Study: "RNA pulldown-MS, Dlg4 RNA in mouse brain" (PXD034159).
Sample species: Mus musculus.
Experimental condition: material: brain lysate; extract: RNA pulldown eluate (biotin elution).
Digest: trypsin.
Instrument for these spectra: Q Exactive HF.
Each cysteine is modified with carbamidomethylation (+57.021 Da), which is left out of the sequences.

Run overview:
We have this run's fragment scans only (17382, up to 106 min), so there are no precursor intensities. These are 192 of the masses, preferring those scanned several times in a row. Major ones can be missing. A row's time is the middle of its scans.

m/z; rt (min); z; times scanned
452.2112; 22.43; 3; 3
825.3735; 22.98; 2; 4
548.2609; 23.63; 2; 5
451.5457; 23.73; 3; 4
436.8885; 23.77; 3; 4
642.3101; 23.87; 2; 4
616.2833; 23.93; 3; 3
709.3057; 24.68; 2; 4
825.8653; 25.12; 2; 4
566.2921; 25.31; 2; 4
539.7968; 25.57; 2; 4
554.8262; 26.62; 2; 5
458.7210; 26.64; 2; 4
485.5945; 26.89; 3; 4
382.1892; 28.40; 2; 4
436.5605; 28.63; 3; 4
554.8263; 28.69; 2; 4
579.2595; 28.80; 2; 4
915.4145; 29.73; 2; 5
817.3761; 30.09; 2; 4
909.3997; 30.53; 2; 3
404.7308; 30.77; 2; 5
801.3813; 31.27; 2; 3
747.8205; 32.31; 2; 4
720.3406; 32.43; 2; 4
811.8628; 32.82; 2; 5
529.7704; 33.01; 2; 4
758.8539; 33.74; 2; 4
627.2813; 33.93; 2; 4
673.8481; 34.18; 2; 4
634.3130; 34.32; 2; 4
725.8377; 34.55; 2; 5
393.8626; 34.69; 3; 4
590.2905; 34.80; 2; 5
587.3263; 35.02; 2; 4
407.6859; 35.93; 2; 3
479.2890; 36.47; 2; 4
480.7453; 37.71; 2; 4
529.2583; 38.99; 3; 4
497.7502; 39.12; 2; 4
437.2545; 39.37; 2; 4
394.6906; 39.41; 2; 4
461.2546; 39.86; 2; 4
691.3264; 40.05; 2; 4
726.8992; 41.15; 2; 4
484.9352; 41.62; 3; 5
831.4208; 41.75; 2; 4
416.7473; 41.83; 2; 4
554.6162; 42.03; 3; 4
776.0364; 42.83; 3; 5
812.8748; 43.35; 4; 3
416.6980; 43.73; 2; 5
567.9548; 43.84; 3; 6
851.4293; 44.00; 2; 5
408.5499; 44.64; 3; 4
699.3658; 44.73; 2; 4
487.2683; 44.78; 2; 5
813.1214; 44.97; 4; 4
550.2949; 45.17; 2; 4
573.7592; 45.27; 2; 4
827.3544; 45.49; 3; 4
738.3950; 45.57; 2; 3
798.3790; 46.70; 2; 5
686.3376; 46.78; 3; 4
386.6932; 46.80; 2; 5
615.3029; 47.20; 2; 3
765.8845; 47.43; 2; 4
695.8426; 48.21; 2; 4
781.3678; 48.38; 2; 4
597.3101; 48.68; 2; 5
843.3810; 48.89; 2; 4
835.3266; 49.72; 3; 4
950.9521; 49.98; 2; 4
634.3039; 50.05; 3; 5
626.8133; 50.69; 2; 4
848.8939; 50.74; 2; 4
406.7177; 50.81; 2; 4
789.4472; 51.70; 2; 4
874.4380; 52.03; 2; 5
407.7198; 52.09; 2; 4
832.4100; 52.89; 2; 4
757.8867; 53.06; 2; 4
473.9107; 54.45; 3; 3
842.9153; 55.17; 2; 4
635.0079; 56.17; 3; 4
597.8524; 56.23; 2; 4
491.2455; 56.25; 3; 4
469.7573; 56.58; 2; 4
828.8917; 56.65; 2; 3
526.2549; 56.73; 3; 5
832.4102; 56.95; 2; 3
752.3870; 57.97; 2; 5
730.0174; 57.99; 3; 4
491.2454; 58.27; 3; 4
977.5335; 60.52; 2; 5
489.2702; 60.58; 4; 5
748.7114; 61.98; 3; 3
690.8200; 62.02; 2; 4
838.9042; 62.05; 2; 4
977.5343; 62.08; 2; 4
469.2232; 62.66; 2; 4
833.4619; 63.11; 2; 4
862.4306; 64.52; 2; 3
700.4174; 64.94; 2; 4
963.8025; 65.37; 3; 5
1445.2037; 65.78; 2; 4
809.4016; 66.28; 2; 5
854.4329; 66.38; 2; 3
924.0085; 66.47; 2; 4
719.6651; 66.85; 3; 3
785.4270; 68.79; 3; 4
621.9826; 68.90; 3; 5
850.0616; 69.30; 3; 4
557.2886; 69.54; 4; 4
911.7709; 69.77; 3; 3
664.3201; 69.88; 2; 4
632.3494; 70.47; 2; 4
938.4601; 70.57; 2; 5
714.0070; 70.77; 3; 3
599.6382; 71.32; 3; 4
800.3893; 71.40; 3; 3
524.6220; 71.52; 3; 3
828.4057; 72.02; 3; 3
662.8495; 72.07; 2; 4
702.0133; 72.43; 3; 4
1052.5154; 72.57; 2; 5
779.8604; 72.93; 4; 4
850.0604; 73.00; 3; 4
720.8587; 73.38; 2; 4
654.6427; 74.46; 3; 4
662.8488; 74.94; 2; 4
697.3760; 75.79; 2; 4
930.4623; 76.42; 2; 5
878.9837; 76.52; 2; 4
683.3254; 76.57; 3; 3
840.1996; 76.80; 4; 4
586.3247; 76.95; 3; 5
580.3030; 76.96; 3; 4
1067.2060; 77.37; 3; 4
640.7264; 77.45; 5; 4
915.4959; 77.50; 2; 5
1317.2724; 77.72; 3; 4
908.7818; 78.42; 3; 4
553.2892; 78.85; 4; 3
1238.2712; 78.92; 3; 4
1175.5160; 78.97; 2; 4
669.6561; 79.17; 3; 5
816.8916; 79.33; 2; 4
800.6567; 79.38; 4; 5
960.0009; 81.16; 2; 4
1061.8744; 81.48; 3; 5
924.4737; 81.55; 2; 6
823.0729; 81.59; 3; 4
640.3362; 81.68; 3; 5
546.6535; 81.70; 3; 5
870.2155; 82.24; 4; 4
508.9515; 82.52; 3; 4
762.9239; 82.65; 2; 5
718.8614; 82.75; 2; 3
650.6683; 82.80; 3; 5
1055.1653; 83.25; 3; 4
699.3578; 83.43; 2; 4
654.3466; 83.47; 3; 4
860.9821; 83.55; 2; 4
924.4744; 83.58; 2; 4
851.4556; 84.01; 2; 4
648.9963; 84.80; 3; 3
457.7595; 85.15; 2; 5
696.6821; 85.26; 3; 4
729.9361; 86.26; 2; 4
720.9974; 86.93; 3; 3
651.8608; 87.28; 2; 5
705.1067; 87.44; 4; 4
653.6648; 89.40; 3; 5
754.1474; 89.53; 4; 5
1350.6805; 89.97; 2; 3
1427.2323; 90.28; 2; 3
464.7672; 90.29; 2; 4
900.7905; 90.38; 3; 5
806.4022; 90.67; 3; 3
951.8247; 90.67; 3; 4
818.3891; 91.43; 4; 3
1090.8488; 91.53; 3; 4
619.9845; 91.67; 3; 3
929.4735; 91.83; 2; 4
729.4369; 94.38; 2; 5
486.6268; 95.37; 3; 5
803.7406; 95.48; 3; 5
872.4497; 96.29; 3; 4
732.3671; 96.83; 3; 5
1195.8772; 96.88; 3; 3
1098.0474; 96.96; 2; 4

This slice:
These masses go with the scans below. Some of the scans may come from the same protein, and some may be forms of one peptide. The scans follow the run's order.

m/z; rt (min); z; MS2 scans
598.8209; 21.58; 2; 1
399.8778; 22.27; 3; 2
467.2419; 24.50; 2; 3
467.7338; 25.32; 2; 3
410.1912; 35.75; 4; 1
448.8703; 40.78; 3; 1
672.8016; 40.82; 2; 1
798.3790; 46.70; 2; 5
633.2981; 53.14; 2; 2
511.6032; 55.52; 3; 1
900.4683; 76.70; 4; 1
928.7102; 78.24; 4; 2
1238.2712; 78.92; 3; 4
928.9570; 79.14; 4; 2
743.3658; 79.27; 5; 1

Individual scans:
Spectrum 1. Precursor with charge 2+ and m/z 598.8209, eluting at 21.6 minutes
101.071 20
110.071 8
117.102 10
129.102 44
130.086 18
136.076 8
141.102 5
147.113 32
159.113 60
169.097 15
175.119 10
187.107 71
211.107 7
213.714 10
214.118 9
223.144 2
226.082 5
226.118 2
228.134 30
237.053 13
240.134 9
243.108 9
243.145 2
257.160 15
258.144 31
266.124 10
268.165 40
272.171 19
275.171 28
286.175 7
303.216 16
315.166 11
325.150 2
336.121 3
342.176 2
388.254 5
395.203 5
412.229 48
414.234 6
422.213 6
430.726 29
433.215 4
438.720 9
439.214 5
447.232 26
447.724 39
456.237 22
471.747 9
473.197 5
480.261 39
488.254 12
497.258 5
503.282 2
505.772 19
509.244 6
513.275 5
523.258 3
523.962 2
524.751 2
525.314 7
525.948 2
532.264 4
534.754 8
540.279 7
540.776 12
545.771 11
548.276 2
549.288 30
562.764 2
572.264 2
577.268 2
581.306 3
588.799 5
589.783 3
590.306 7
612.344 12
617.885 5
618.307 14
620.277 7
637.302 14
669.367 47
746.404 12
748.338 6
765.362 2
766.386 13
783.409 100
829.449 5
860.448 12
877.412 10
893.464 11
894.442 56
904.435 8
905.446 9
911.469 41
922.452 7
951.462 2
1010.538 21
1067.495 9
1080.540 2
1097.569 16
ID: VSVQNGSIHQK, 0.99
Source protein: YTH domain-containing family protein 3 (Ythdf3, Q8BYK6)
Identified fragments: 783.409 (y7+), 187.107 (b2+), 159.113 (a2+), 894.442 (y8-NH3+), 412.229 (y3+), 669.367 (y6+), 129.102 (y1-H2O+), 911.469 (y8+), 268.165 (b3-H2O+), 447.724 (y8-NH3++), 147.113 (y1+), 258.144 (y2-NH3+), 549.288 (y10++), 228.134 (int VQ), 275.171 (y2+), 447.232 (y8-H2O++), 456.237 (y8++), 1010.538 (y9+), 101.071 (imm(Q)), 505.772 (y9++), 130.086 (y1-NH3+), 1097.569 (y10+), 257.160 (y2-H2O+), 169.097 (b2-H2O+), 766.386 (y7-NH3+), 540.776 (y10-NH3++), 612.344 (y5+), 893.464 (y8-H2O+), 315.166 (int SVQ), 266.124 (int HQ), 243.108 (int QN), 905.446 (b9-NH3+), 110.071 (imm(H)), 590.306 (parent-NH3++), 540.279 (y10-H2O++), 525.314 (y4+), 286.175 (b3+), 414.234 (b4+), 497.258 (y9-NH3++), 395.203 (y3-NH3+), 342.176 (int VQN), 1080.540 (y10-NH3+)

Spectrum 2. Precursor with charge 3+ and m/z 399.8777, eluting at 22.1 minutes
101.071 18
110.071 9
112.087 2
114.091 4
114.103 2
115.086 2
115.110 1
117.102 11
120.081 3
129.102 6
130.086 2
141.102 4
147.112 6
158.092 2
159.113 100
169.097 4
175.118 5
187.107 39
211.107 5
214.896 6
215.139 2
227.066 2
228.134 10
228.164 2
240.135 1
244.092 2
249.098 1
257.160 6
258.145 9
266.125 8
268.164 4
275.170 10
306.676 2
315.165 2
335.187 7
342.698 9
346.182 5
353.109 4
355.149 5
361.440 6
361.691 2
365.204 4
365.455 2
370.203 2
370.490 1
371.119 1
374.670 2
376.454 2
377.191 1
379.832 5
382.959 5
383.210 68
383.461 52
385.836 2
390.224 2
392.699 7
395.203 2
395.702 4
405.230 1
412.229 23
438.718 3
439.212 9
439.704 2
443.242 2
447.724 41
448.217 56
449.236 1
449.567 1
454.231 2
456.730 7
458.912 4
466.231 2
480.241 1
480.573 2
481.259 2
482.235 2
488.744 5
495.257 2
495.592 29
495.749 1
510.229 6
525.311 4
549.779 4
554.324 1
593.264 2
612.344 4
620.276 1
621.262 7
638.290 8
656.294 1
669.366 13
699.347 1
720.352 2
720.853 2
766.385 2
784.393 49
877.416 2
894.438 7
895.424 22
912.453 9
Relative to scan 1, the neutral mass is about 0.98 Da heavier. Shared peaks include that scan's b2+, y1+, y2+, y3+, y4+, y5+ and y6+. Shifted by that mass, divided by the ion's charge: scan 1's y7+ to 784.393, y8+ to 912.453, y8++ to 456.730, y10++ to 549.779.
ID: VSVQN(+0.98)GSIHQK, 0.99
Source protein: YTH domain-containing family protein 3 (Ythdf3, Q8BYK6)
Identified fragments: 159.113 (a2+), 448.217 (y8-NH3++), 784.393 (y7+), 447.724 (y8-H2O++), 187.107 (b2+), 412.229 (y3+), 895.424 (y8-NH3+), 101.071 (imm(Q)), 669.366 (y6+), 275.170 (y2+), 228.134 (int VQ), 258.145 (y2-NH3+), 912.453 (y8+), 110.071 (imm(H)), 266.125 (int HQ), 392.699 (y7++), 456.730 (y8++), 335.187 (y6++), 894.438 (y8-H2O+), 257.160 (y2-H2O+), 147.112 (y1+), 129.102 (y1-H2O+), 169.097 (b2-H2O+), 525.311 (y4+), 268.164 (b3-H2O+), 549.779 (y10++), 612.344 (y5+), 130.086 (y1-NH3+), 306.676 (y5++), 244.092 (int QN(+0.98)), 395.203 (y3-NH3+), 315.165 (int SVQ), 766.385 (y7-H2O+)

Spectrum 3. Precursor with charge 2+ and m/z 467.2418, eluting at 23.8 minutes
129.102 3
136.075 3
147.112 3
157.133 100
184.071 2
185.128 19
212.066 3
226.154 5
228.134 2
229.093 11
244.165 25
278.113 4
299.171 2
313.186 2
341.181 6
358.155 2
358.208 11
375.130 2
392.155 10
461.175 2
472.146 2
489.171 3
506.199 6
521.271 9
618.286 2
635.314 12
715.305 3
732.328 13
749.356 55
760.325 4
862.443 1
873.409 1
ID: AINNYNPK, 0.99
Source protein: YTH domain-containing family protein 3 (Ythdf3, Q8BYK6)
Identified fragments: 157.133 (a2+), 749.356 (y6+), 244.165 (y2+), 185.128 (b2+), 732.328 (y6-NH3+), 635.314 (y5+), 358.208 (y3+), 229.093 (int NN), 392.155 (int NNY), 521.271 (y4+), 506.199 (int NNYN), 341.181 (y3-NH3+), 226.154 (y2-H2O+), 278.113 (int NY), 136.075 (imm(Y)), 147.112 (y1+), 129.102 (y1-H2O+), 618.286 (y5-NH3+), 299.171 (b3+), 228.134 (int IN), 862.443 (y7+)

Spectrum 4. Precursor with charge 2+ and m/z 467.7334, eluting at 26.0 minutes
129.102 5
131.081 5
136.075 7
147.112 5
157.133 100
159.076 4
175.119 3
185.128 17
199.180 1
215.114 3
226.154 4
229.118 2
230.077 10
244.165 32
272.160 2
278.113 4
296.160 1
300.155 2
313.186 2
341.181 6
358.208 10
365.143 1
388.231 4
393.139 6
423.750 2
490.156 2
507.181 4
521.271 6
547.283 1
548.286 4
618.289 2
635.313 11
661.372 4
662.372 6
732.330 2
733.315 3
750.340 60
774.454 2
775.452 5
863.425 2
Compared with scan 3, the neutral mass is about 0.98 Da heavier. Shared peaks include that scan's b2+, y1+, y2+, y3+, y4+ and y5+. Shifted by that mass: that scan's b3+ to 300.155, y6+ to 750.340, y7+ to 863.425.
ID: AIN(+0.98)NYNPK, 0.99
Source protein: YTH domain-containing family protein 3 (Ythdf3, Q8BYK6)
Identified fragments: 157.133 (a2+), 750.340 (y6+), 244.165 (y2+), 185.128 (b2+), 635.313 (y5+), 230.077 (int N(+0.98)N), 358.208 (y3+), 136.075 (imm(Y)), 393.139 (int N(+0.98)NY), 341.181 (y3-NH3+), 521.271 (y4+), 129.102 (y1-H2O+), 147.112 (y1+), 507.181 (int N(+0.98)NYN), 278.113 (int NY), 226.154 (y2-H2O+), 733.315 (y6-NH3+), 229.118 (int IN(+0.98)), 272.160 (a3+), 618.289 (y5-NH3+), 300.155 (b3+), 863.425 (y7+)

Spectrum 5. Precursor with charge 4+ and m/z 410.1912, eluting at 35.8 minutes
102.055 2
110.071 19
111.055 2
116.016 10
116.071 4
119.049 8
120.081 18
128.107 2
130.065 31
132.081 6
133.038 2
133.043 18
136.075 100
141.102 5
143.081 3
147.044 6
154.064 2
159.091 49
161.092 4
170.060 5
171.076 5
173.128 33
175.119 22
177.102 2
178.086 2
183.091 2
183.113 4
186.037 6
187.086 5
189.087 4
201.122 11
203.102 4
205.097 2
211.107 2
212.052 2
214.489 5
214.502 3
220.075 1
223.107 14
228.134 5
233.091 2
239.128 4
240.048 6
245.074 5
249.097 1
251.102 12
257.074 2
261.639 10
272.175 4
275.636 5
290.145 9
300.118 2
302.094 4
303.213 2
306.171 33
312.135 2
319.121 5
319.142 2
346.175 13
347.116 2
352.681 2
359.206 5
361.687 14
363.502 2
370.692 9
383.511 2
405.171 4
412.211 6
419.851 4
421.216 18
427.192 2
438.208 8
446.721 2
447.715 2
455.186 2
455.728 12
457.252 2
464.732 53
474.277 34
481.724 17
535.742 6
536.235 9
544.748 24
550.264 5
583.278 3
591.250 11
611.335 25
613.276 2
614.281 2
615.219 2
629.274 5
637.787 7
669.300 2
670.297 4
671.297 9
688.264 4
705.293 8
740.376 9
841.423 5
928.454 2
ID: YSIWCSTEHGNKR, 0.99
Source protein: YTH domain-containing family protein 3 (Ythdf3, Q8BYK6) (or a close relative)
Identified fragments: 136.075 (imm(Y)), 464.732 (y8++), 159.091 (imm(W)), 474.277 (y4+), 306.171 (y5++), 173.128 (int SI-CO), 611.335 (y5+), 544.748 (y9++), 175.119 (y1+), 110.071 (imm(H)), 133.043 (imm(C(cam))), 421.216 (y7++), 361.687 (y6-H2O++), 223.107 (a2+), 346.175 (b3-H2O+), 251.102 (b2+), 455.728 (y8-H2O++), 201.122 (int SI), 370.692 (y6++), 740.376 (y6+), 536.235 (y9-NH3++), 637.787 (y10++), 535.742 (y9-H2O++), 412.211 (y7-H2O++), 629.274 (y10-NH3++), 171.076 (int ST-H2O), 841.423 (y7+), 319.121 (int WC-CO), 550.264 (b4+), 189.087 (int ST), 183.113 (int SI-H2O), 161.092 (int ST-CO), 928.454 (y8+), 233.091 (b2-H2O+), 457.252 (y4-NH3+), 102.055 (imm(E)), 303.213 (y2+), 363.502 (y9+++), 347.116 (int WC), 455.186 (int STEH)

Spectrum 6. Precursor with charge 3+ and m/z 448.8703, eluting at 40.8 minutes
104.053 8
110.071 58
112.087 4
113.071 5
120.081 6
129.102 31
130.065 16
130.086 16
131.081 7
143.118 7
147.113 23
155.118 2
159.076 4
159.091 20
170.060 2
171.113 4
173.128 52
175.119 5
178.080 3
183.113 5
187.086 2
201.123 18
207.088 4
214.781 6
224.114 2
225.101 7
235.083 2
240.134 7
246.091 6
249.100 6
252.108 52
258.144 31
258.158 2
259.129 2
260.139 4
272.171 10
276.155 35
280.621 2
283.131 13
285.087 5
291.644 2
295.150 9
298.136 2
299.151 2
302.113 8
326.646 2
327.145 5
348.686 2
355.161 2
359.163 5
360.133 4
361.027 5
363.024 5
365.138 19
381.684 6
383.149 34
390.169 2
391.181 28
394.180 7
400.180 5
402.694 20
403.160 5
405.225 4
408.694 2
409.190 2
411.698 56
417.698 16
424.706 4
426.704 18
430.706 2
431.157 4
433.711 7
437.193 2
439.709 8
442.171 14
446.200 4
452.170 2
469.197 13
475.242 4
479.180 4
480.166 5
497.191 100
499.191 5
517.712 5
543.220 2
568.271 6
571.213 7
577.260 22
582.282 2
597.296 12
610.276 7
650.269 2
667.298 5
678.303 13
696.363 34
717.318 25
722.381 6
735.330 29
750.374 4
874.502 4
ID: HNMNIGTWDEK, 0.99
Source protein: YTH domain-containing family protein 3 (Ythdf3, Q8BYK6)
Identified fragments: 497.191 (b4+), 110.071 (imm(H)), 252.108 (b2+), 276.155 (y2+), 383.149 (b3+), 258.144 (y2-H2O+), 129.102 (y1-H2O+), 735.330 (y6+), 391.181 (y3+), 717.318 (y6-H2O+), 147.113 (y1+), 577.260 (y4+), 159.091 (imm(W)), 365.138 (b3-H2O+), 130.086 (y1-NH3+), 678.303 (y5+), 469.197 (b8-NH3++), 302.113 (int WD), 104.053 (imm(M)), 143.118 (int IG-CO), 131.081 (int GT-CO), 610.276 (b5+), 246.091 (int NM), 249.100 (b4++), 667.298 (b6+), 359.163 (y6-H2O++), 403.160 (int TWD), 480.166 (b4-NH3+), 424.706 (y7++), 171.113 (int IG), 360.133 (int NMN), 159.076 (int GT), 479.180 (b4-H2O+), 431.157 (int WDE), 582.282 (a5+), 280.621 (y4-NH3++), 235.083 (b2-NH3+), 224.114 (a2+), 650.269 (b6-NH3+), 259.129 (y2-NH3+), 187.086 (y3-H2O++)

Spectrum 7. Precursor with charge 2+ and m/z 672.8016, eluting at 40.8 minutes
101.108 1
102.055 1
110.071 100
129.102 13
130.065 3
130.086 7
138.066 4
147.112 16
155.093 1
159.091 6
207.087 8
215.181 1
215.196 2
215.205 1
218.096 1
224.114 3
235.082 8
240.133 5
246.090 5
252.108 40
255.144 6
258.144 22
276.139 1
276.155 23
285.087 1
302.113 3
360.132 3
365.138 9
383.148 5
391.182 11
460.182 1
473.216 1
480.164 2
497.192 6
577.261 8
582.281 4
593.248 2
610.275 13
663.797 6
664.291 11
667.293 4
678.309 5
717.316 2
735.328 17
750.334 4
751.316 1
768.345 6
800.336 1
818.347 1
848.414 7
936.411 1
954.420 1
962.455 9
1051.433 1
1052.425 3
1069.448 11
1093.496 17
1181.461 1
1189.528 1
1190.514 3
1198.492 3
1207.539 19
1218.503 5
The same neutral mass as scan 6, in a different charge state and at about the same time. Recurring here: scan 6's b5+, b6+, y1+, y2+, y3+, y4+, y5+ and y6+.
ID: HNMNIGTWDEK, 0.99
Source protein: YTH domain-containing family protein 3 (Ythdf3, Q8BYK6)
Identified fragments: 110.071 (imm(H)), 252.108 (b2+), 276.155 (y2+), 258.144 (y2-H2O+), 1207.539 (y10+), 1093.496 (y9+), 735.328 (y6+), 147.112 (y1+), 129.102 (y1-H2O+), 610.275 (b5+), 664.291 (parent-NH3++), 1069.448 (b9+), 391.182 (y3+), 962.455 (y8+), 365.138 (b3-H2O+), 577.261 (y4+), 235.082 (b2-NH3+), 130.086 (y1-NH3+), 848.414 (y7+), 497.192 (b4+), 768.345 (b7+), 159.091 (imm(W)), 663.797 (parent-H2O++), 383.148 (b3+), 678.309 (y5+), 246.090 (int NM), 667.293 (b6+), 582.281 (a5+), 750.334 (b7-H2O+), 1198.492 (b10+), 224.114 (a2+), 302.113 (int WD), 360.132 (int NMN), 1052.425 (b9-NH3+), 1190.514 (y10-NH3+), 717.316 (y6-H2O+), 593.248 (b5-NH3+), 480.164 (b4-NH3+), 473.216 (y8-NH3++), 1189.528 (y10-H2O+), 1181.461 (b10-NH3+), 954.420 (b8+), 751.316 (b7-NH3+), 1051.433 (b9-H2O+), 218.096 (int NM-CO), 936.411 (b8-H2O+), 101.108 (imm(K)), 460.182 (int GTWD), 102.055 (imm(E))

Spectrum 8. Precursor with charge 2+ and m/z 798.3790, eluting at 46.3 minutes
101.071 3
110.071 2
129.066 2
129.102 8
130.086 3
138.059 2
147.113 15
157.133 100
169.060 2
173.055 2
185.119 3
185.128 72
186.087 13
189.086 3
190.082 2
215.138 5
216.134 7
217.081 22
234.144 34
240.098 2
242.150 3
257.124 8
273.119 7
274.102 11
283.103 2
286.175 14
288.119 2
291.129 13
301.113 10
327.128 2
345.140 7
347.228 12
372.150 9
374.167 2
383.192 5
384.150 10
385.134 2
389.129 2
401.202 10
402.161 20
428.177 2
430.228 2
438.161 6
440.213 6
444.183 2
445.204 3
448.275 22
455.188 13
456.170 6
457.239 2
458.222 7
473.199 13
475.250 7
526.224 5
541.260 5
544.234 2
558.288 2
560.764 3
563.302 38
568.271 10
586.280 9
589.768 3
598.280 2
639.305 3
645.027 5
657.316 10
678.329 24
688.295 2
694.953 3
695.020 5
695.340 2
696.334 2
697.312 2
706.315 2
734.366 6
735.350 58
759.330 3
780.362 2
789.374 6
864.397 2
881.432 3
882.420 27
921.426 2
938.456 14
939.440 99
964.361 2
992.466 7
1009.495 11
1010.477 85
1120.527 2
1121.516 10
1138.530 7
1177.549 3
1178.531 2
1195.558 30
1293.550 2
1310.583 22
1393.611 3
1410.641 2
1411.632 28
ID: AITDGQAGFGN(+0.98)DTLSK, 0.99
Source protein: YTH domain-containing family protein 3 (Ythdf3, Q8BYK6)
Identified fragments: 157.133 (a2+), 939.440 (y9+), 1010.477 (y10+), 185.128 (b2+), 735.350 (y7+), 563.302 (y5+), 234.144 (y2+), 1195.558 (y12+), 1411.632 (y14+), 882.420 (y8+), 678.329 (y6+), 217.081 (int TD), 448.275 (y4+), 1310.583 (y13+), 402.161 (int TDGQ), 147.113 (y1+), 286.175 (b3+), 186.087 (int GQ), 347.228 (y3+), 274.102 (int TDG), 401.202 (b4+), 657.316 (b7+), 568.271 (b6-H2O+), 301.113 (int DGQ), 1121.516 (y11-NH3+), 372.150 (int DGQA), 586.280 (b6+), 129.102 (y1-H2O+), 257.124 (int GQA), 216.134 (y2-H2O+), 992.466 (y10-H2O+), 458.222 (b5+), 1138.530 (y11+), 789.374 (parent-H2O++), 440.213 (b5-H2O+), 383.192 (b4-H2O+), 215.138 (int IT), 589.768 (y12-NH3++), 130.086 (y1-NH3+), 1393.611 (y14-H2O+), 560.764 (y11-H2O++), 639.305 (b7-H2O+), 189.086 (int TD-CO), 101.071 (imm(Q)), 1177.549 (y12-H2O+), 1293.550 (y13-NH3+), 697.312 (b8-NH3+), 921.426 (y9-H2O+), 706.315 (y14++), 1120.527 (y11-H2O+), 1178.531 (y12-NH3+), 430.228 (a5+), 598.280 (y12++), 129.066 (int AG), 558.288 (a6+), 173.055 (int DG), 696.334 (b8-H2O+), 389.129 (int GN(+0.98)DT)

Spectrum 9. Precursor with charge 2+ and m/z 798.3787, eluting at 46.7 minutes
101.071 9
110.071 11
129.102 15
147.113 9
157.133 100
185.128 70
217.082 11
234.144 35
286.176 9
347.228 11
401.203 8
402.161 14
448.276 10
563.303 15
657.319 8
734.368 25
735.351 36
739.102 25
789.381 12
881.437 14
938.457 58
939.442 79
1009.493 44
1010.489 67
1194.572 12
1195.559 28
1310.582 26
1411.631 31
ID: AITDGQ(+0.98)AGFGNDTLSK, 0.50; else AITDGQAGFGN(+0.98)DTLSK, 0.45
Positional isomers that this scan does not fully resolve.
Source protein: YTH domain-containing family protein 3 (Ythdf3, Q8BYK6)
Identified fragments, taking the likeliest candidate: 157.133 (a2+), 185.128 (b2+), 938.457 (y9+), 1009.493 (y10+), 234.144 (y2+), 1411.631 (y14+), 1195.559 (y12+), 1310.582 (y13+), 734.368 (y7+), 129.102 (y1-H2O+), 563.303 (y5+), 881.437 (y8+), 789.381 (parent-H2O++), 347.228 (y3+), 217.082 (int TD), 448.276 (y4+), 286.176 (b3+), 147.113 (y1+), 401.203 (b4+)

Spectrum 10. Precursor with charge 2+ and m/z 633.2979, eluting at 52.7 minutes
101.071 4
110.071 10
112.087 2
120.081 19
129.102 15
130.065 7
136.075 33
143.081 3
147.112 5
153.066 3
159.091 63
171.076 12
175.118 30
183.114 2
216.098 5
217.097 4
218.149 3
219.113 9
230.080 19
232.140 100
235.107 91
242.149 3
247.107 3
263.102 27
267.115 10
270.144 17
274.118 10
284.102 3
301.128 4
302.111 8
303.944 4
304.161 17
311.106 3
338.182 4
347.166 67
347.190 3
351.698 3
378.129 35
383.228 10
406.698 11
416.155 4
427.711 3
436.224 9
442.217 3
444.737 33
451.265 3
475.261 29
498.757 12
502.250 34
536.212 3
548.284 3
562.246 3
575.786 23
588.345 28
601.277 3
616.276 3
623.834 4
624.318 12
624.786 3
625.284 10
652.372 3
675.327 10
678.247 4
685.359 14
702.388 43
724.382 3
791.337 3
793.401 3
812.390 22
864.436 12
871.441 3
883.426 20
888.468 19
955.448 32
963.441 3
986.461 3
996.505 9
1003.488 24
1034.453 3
ID: DFDWNLKN(+0.98)GR, 0.99
Source protein: YTH domain-containing family protein 3 (Ythdf3, Q8BYK6)
Identified fragments: 232.140 (y2+), 235.107 (a2+), 347.166 (y3+), 159.091 (imm(W)), 702.388 (y6+), 378.129 (b3+), 502.250 (y8++), 444.737 (y7++), 175.118 (y1+), 475.261 (y4+), 588.345 (y5+), 263.102 (b2+), 1003.488 (y8+), 575.786 (y9++), 120.081 (imm(F)), 888.468 (y7+), 685.359 (y6-NH3+), 274.118 (int DW-CO), 436.224 (y7-NH3++), 302.111 (int DW), 301.128 (int WN), 416.155 (int DWN), 678.247 (b5+), 1034.453 (b8+), 986.461 (y8-NH3+), 351.698 (y6++), 871.441 (y7-NH3+), 624.786 (parent-NH3++), 791.337 (b6+), 112.087 (imm(R-NH3))

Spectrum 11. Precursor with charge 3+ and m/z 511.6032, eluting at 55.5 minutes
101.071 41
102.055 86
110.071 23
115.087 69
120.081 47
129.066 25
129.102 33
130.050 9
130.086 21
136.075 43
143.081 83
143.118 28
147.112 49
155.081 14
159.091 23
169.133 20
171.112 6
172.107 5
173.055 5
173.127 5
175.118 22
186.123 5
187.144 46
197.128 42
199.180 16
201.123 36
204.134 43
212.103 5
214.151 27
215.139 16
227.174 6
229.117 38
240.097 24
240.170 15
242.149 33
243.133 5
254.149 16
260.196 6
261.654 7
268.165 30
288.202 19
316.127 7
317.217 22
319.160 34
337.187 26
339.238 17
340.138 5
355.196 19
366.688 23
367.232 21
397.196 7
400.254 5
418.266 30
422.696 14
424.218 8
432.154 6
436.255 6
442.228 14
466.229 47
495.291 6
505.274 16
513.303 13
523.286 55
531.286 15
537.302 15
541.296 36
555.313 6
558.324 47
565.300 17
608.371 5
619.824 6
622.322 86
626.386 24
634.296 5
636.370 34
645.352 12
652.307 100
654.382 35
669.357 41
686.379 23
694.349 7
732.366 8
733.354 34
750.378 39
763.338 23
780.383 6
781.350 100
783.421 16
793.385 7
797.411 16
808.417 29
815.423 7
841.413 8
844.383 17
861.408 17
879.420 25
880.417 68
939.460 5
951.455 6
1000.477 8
ID: VPGISSIEQGM(+15.99)TGLK, 0.98
Source protein: YTH domain-containing family protein 3 (Ythdf3, Q8BYK6)
Identified fragments: 102.055 (imm(E)), 622.322 (y6+), 523.286 (b6-H2O+), 147.112 (y1+), 558.324 (y6-CH4SO+), 197.128 (b2+), 101.071 (imm(Q)), 750.378 (y7+), 201.123 (y4-NH3++), 541.296 (b6+), 654.382 (b7+), 636.370 (b7-H2O+), 733.354 (y7-NH3+), 129.102 (y1-H2O+), 268.165 (int PGI), 418.266 (y4+), 879.420 (y8+), 626.386 (a7+), 686.379 (y7-CH4SO+), 366.688 (y7-H2O++), 317.217 (y3+), 367.232 (b4+), 130.086 (y1-NH3+), 169.133 (a2+), 355.196 (int PGIS), 565.300 (y5+), 861.408 (y8-H2O+), 339.238 (a4+), 783.421 (b8+), 254.149 (b3+), 442.228 (int PGISS), 513.303 (a6+), 732.366 (y7-H2O+), 815.423 (y8-CH4SO+), 555.313 (int PGISSI), 260.196 (y2+), 436.255 (b5-H2O+), 400.254 (y4-H2O+)
Probably co-isolated: AAVEWFDGK (2+), giving 143.081 (b2+), 204.134 (y2+), 242.149 (b3+), 319.160 (y3+), 466.229 (y4+), 652.307 (y5+), 781.350 (y6+), 880.417 (y7+), 951.455 (y8+)

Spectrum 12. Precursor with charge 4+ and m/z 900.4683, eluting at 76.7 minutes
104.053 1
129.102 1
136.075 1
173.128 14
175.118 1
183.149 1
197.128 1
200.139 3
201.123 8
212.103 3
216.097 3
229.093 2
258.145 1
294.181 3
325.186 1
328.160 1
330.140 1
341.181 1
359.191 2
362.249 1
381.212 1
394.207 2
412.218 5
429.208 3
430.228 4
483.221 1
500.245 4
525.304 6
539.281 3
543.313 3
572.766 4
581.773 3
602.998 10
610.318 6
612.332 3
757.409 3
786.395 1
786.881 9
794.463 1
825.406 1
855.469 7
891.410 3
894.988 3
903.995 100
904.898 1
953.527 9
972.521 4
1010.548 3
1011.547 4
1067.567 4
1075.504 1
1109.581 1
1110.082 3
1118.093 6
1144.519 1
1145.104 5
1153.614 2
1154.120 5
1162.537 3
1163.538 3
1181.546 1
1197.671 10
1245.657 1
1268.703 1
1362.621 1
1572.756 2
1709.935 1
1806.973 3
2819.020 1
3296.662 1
ID: TVGTALSSSGMTSIATNNVPPVSSAAPKPTSWAAIAR, 0.90
Source protein: YTH domain-containing family protein 3 (Ythdf3, Q8BYK6)
Identified fragments: 903.995 (y18++), 173.128 (a2+), 1197.671 (y11+), 602.998 (y18+++), 953.527 (y19++), 201.123 (b2+), 855.469 (y17++), 525.304 (b6-H2O+), 1118.093 (y22++), 412.218 (b5-H2O+), 1145.104 (y23-NH3++), 430.228 (b5+), 972.521 (y9+), 1067.567 (y21++), 1806.973 (y18+), 1163.538 (b13-H2O+ isotope), 1162.537 (b13-H2O+), 1110.082 (y22-NH3++ isotope), 216.097 (int TN), 894.988 (y18-H2O++), 543.313 (b6+), 757.409 (y15++), 1010.548 (y20++), 294.181 (int VPP), 429.208 (int TNNV), 539.281 (int PPVSSA), 612.332 (b7-H2O+), 359.191 (b4+), 1153.614 (y23++), 229.093 (int NN), 330.140 (int TNN), 1075.504 (b12-H2O+), 258.145 (b3+), 328.160 (int NNV), 1109.581 (y22-NH3++), 1268.703 (y12+), 104.053 (imm(M)), 175.118 (y1+), 1709.935 (y17+), 786.395 (b9-H2O+), 341.181 (b4-H2O+), 197.128 (int VP), 381.212 (int PPVS)

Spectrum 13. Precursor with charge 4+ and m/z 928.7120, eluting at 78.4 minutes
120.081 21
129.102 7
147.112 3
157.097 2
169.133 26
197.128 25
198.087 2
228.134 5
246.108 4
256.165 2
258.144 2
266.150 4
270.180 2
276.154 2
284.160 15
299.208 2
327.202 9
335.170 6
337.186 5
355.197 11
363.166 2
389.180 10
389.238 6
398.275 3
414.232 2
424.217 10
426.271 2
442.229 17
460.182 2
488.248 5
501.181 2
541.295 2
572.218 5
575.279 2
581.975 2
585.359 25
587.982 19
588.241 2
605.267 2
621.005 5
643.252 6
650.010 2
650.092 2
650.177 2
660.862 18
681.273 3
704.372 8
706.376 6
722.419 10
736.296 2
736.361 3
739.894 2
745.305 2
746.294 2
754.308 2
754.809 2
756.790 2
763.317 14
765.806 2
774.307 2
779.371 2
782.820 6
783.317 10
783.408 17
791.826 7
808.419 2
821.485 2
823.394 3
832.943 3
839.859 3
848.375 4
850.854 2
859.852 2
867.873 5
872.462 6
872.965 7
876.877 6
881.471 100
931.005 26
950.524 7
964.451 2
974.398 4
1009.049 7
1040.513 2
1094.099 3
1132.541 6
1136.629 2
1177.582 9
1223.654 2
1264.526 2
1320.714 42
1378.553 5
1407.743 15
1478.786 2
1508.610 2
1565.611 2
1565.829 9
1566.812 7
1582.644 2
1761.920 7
ID: GTGFNQNNGTGSENFGLGVVPVSASPSSVEVHPVLEK, 0.99
Source protein: YTH domain-containing family protein 3 (Ythdf3, Q8BYK6)
Identified fragments: 881.471 (y17++), 1320.714 (y12+), 169.133 (int VP-CO), 931.005 (y18++), 585.359 (y5+), 197.128 (int VP), 120.081 (imm(F)), 587.982 (y17+++), 660.862 (y12++), 442.229 (int PVSAS), 783.408 (y15++), 284.160 (int PVS), 1407.743 (y13+), 355.197 (int PVSA), 722.419 (y6+), 327.202 (int GLGV), 704.372 (y13++), 1009.049 (y20++), 1761.920 (y17+), 950.524 (y8+), 129.102 (y1-H2O+), 872.965 (y17-NH3++), 335.170 (a4+), 389.238 (y3+), 872.462 (y17-H2O++), 1378.553 (b14+), 228.134 (int GLG), 621.005 (y18+++), 974.398 (b10-NH3+), 266.150 (int PVS-H2O), 246.108 (int TGS), 147.112 (y1+), 1094.099 (y22++), 832.943 (y16++), 588.241 (b6-NH3+), 821.485 (y7+), 1223.654 (y11+), 605.267 (b6+), 1582.644 (b16+), 1264.526 (b13+), 276.154 (y2+), 157.097 (int GV), 363.166 (b4+), 1478.786 (y14+), 739.894 (y14++), 1565.611 (b16-NH3+), 198.087 (b3-H2O+), 256.165 (int GVV), 270.180 (int LGV), 1508.610 (b15-NH3+), 1136.629 (y10+), 460.182 (b5-NH3+), 258.144 (y2-H2O+)

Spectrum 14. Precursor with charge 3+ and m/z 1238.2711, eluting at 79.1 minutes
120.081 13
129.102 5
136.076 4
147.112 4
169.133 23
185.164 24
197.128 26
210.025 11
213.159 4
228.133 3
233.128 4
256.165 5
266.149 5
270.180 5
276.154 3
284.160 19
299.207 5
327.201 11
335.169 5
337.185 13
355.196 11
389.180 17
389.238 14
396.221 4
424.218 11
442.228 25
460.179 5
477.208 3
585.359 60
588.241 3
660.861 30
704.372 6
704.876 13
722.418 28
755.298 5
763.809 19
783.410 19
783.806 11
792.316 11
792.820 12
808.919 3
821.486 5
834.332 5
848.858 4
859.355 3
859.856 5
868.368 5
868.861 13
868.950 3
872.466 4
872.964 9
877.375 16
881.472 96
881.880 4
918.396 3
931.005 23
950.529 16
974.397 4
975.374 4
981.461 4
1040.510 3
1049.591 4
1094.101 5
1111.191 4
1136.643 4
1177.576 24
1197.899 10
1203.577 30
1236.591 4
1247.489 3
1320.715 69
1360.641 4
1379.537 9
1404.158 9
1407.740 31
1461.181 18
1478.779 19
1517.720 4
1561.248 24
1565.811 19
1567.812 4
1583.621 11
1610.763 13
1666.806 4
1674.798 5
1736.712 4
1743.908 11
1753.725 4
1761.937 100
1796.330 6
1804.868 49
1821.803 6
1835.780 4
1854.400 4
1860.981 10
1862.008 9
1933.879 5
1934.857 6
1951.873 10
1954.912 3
Against scan 13, this peptide measures about 0.97 Da heavier. Shared peaks include that scan's y13+, y13++, y14+, y15++, y17+, y17++, y18++ and y22++. Moved by the same mass: that scan's b14+ to 1379.537, b16+ to 1583.621.
ID: GTGFNQNN(+0.98)GTGSENFGLGVVPVSASPSSVEVHPVLEK, 0.80; else GTGFNQN(+0.98)NGTGSENFGLGVVPVSASPSSVEVHPVLEK, 0.10
Positional isomers that this scan does not fully resolve.
Source protein: YTH domain-containing family protein 3 (Ythdf3, Q8BYK6)
Identified fragments, taking the likeliest candidate: 1761.937 (y17+), 881.472 (y17++), 1320.715 (y12+), 585.359 (y5+), 1407.740 (y13+), 660.861 (y12++), 722.418 (y6+), 197.128 (int VP), 442.228 (int PVSAS), 185.164 (int VL-CO), 931.005 (y18++), 169.133 (int VP-CO), 783.410 (y15++), 284.160 (int PVS), 1565.811 (y15+), 1478.779 (y14+), 950.529 (y8+), 389.238 (y3+), 120.081 (imm(F)), 327.201 (int GLGV), 1743.908 (y17-H2O+), 1583.621 (b16+), 355.196 (int PVSA), 1951.873 (b20+), 1860.981 (y18+), 1379.537 (b14+), 872.964 (y17-NH3++), 704.372 (y13++), 1934.857 (b20-NH3+), 834.332 (b8+), 256.165 (int GVV), 266.149 (int PVS-H2O), 129.102 (y1-H2O+), 460.179 (b5-NH3+), 1094.101 (y22++), 270.180 (int LGV), 1933.879 (b20-H2O+), 821.486 (y7+), 975.374 (b10-NH3+), 1666.806 (y33-H2O++), 1753.725 (b18+), 1049.591 (y9+), 1835.780 (b19-NH3+), 213.159 (int VL), 872.466 (y17-H2O++), 974.397 (b10-H2O+), 147.112 (y1+), 1736.712 (b18-NH3+), 1247.489 (b13-H2O+), 228.133 (int GLG), 477.208 (b5+), 276.154 (y2+), 588.241 (b6-NH3+)

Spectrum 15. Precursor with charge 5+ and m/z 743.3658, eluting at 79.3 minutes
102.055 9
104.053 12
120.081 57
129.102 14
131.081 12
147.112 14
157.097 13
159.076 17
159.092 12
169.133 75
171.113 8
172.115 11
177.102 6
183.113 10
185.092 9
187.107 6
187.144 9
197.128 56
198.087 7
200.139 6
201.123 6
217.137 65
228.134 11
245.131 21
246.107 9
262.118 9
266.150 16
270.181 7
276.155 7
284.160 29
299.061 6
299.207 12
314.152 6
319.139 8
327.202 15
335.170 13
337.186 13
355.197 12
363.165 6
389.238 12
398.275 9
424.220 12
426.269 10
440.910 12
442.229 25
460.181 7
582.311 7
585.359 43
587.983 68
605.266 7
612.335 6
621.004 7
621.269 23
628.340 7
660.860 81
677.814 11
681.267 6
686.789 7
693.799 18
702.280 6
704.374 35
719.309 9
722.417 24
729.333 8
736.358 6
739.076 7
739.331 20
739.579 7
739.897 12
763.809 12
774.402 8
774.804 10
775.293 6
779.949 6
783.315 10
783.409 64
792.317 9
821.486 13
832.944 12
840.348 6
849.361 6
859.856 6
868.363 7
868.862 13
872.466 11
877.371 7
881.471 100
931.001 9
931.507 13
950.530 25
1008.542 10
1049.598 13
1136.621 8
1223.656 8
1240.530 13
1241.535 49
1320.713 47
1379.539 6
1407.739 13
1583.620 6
Relative to scan 13, this peptide measures about 0.97 Da heavier. The peaks in common include that scan's y13++, y14++, y15++, y16++, y17++, y17+++, y18++ and y18+++. Moved by the same mass: that scan's b14+ to 1379.539, b16+ to 1583.620.
ID: GTGFNQNN(+0.98)GTGSENFGLGVVPVSASPSSVEVHPVLEK, 0.70; else GTGFNQNNGTGSEN(+0.98)FGLGVVPVSASPSSVEVHPVLEK, 0.15
Positional isomers that this scan does not fully resolve.
Source protein: YTH domain-containing family protein 3 (Ythdf3, Q8BYK6)
Identified fragments, taking the likeliest candidate: 881.471 (y17++), 660.860 (y12++), 169.133 (int VP-CO), 587.983 (y17+++), 783.409 (y15++), 120.081 (imm(F)), 197.128 (int VP), 1320.713 (y12+), 585.359 (y5+), 704.374 (y13++), 284.160 (int PVS), 950.530 (y8+), 442.229 (int PVSAS), 722.417 (y6+), 159.076 (b2+), 266.150 (int PVS-H2O), 327.202 (int GLGV), 129.102 (y1-H2O+), 147.112 (y1+), 821.486 (y7+), 157.097 (int GV), 335.170 (a4+), 1049.598 (y9+), 1407.739 (y13+), 931.507 (y18++ isotope), 131.081 (a2+), 739.897 (y14++), 832.944 (y16++), 440.910 (y12+++), 355.197 (int PVSA), 389.238 (y3+), 872.466 (y17-H2O++), 228.134 (int GLG), 185.092 (int SP), 719.309 (b7+), 246.107 (int TGS), 931.001 (y18++), 262.118 (int FN), 102.055 (imm(E)), 774.402 (y15-H2O++), 1136.621 (y10+), 171.113 (int GL), 319.139 (int GFN), 1223.656 (y11+), 605.266 (b6+), 270.181 (int LGV), 621.004 (y18+++), 276.155 (y2+), 198.087 (b3-H2O+), 460.181 (b5-NH3+), 1583.620 (b16+), 363.165 (b4+), 187.107 (int VS), 1379.539 (b14+), 702.280 (b7-NH3+), 612.335 (y11++)

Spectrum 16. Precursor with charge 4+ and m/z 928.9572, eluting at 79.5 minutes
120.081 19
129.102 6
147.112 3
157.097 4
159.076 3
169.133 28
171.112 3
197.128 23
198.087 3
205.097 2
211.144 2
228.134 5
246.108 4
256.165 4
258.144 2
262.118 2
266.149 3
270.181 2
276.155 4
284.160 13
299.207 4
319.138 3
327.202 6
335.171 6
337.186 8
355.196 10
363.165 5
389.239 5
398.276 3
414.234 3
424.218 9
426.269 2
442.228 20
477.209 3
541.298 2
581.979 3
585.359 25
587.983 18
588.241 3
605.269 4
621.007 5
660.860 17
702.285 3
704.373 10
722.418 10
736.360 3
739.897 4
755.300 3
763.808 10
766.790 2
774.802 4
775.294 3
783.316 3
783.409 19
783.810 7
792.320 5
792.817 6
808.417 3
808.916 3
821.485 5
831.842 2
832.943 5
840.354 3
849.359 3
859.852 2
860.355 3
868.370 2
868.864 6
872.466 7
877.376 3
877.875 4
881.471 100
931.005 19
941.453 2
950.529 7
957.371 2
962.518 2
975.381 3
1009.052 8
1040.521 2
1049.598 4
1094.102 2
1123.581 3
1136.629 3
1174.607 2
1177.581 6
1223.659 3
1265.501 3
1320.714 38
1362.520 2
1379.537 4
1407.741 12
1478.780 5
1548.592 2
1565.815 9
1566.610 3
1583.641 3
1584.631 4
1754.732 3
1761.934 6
Compared with scan 13, the neutral mass is about 0.98 Da heavier. Recurring here: scan 13's y16++, y17+, y17++, y17+++, y18++, y18+++, y20++ and y22++. Moved by the same mass: that scan's b13+ to 1265.501, b14+ to 1379.537, b16+ to 1583.641.
ID: GTGFNQNN(+0.98)GTGSENFGLGVVPVSASPSSVEVHPVLEK, 0.80; else GTGFNQN(+0.98)NGTGSENFGLGVVPVSASPSSVEVHPVLEK, 0.15
Positional isomers that this scan does not fully resolve.
Source protein: YTH domain-containing family protein 3 (Ythdf3, Q8BYK6)
Identified fragments, taking the likeliest candidate: 881.471 (y17++), 1320.714 (y12+), 169.133 (int VP-CO), 585.359 (y5+), 197.128 (int VP), 442.228 (int PVSAS), 931.005 (y18++), 120.081 (imm(F)), 783.409 (y15++), 587.983 (y17+++), 660.860 (y12++), 284.160 (int PVS), 1407.741 (y13+), 704.373 (y13++), 355.196 (int PVSA), 722.418 (y6+), 1565.815 (y15+), 1009.052 (y20++), 950.529 (y8+), 872.466 (y17-H2O++), 129.102 (y1-H2O+), 327.202 (int GLGV), 335.171 (a4+), 1761.934 (y17+), 621.007 (y18+++), 821.485 (y7+), 389.239 (y3+), 363.165 (b4+), 1478.780 (y14+), 832.943 (y16++), 228.134 (int GLG), 1379.537 (b14+), 1049.598 (y9+), 157.097 (int GV), 1584.631 (b16+ isotope), 276.155 (y2+), 256.165 (int GVV), 246.108 (int TGS), 739.897 (y14++), 605.269 (b6+), 1223.659 (y11+), 319.138 (int GFN), 171.112 (int GL), 1136.629 (y10+), 1583.641 (b16+), 147.112 (y1+), 1566.610 (b16-NH3+), 159.076 (b2+), 198.087 (b3-H2O+), 702.285 (b7-NH3+), 588.241 (b6-NH3+), 266.149 (int PVS-H2O), 1265.501 (b13+), 477.209 (b5+), 975.381 (b10-NH3+), 258.144 (y2-H2O+), 205.097 (int GF), 1362.520 (b14-NH3+), 1094.102 (y22++), 262.118 (int FN), 270.181 (int LGV)

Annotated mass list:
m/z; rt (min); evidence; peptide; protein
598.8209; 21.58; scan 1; VSVQNGSIHQK; Ythdf3
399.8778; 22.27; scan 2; VSVQN(+0.98)GSIHQK; Ythdf3
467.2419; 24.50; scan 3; AINNYNPK; Ythdf3
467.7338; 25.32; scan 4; AIN(+0.98)NYNPK; Ythdf3
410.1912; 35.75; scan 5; YSIWCSTEHGNKR; Ythdf3 (or a close relative)
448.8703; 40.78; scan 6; HNMNIGTWDEK; Ythdf3
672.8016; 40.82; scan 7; HNMNIGTWDEK; Ythdf3
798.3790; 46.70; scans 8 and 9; AITDGQAGFGN(+0.98)DTLSK; Ythdf3
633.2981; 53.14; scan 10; DFDWNLKN(+0.98)GR; Ythdf3
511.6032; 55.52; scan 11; VPGISSIEQGM(+15.99)TGLK; Ythdf3
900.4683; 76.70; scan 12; TVGTALSSSGMTSIATNNVPPVSSAAPKPTSWAAIAR; Ythdf3
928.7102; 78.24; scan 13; GTGFNQNNGTGSENFGLGVVPVSASPSSVEVHPVLEK; Ythdf3
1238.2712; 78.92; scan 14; GTGFNQNN(+0.98)GTGSENFGLGVVPVSASPSSVEVHPVLEK (site uncertain); Ythdf3
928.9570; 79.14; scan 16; GTGFNQNN(+0.98)GTGSENFGLGVVPVSASPSSVEVHPVLEK (site uncertain); Ythdf3
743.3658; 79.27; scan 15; GTGFNQNN(+0.98)GTGSENFGLGVVPVSASPSSVEVHPVLEK (site uncertain); Ythdf3

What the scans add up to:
- Scans 1, 2, 3, 4, 5, 6, 7, 8, 9, 10, 11, 12, 13, 14, 15 and 16: 9 peptides of YTH domain-containing family protein 3 (Ythdf3, Q8BYK6). These scans cover residues 17-27, 165-195, 207-243, 272-282, 361-397, 400-417 and 435-447 of its 585 residues. 1 of the peptides could also come from a close relative.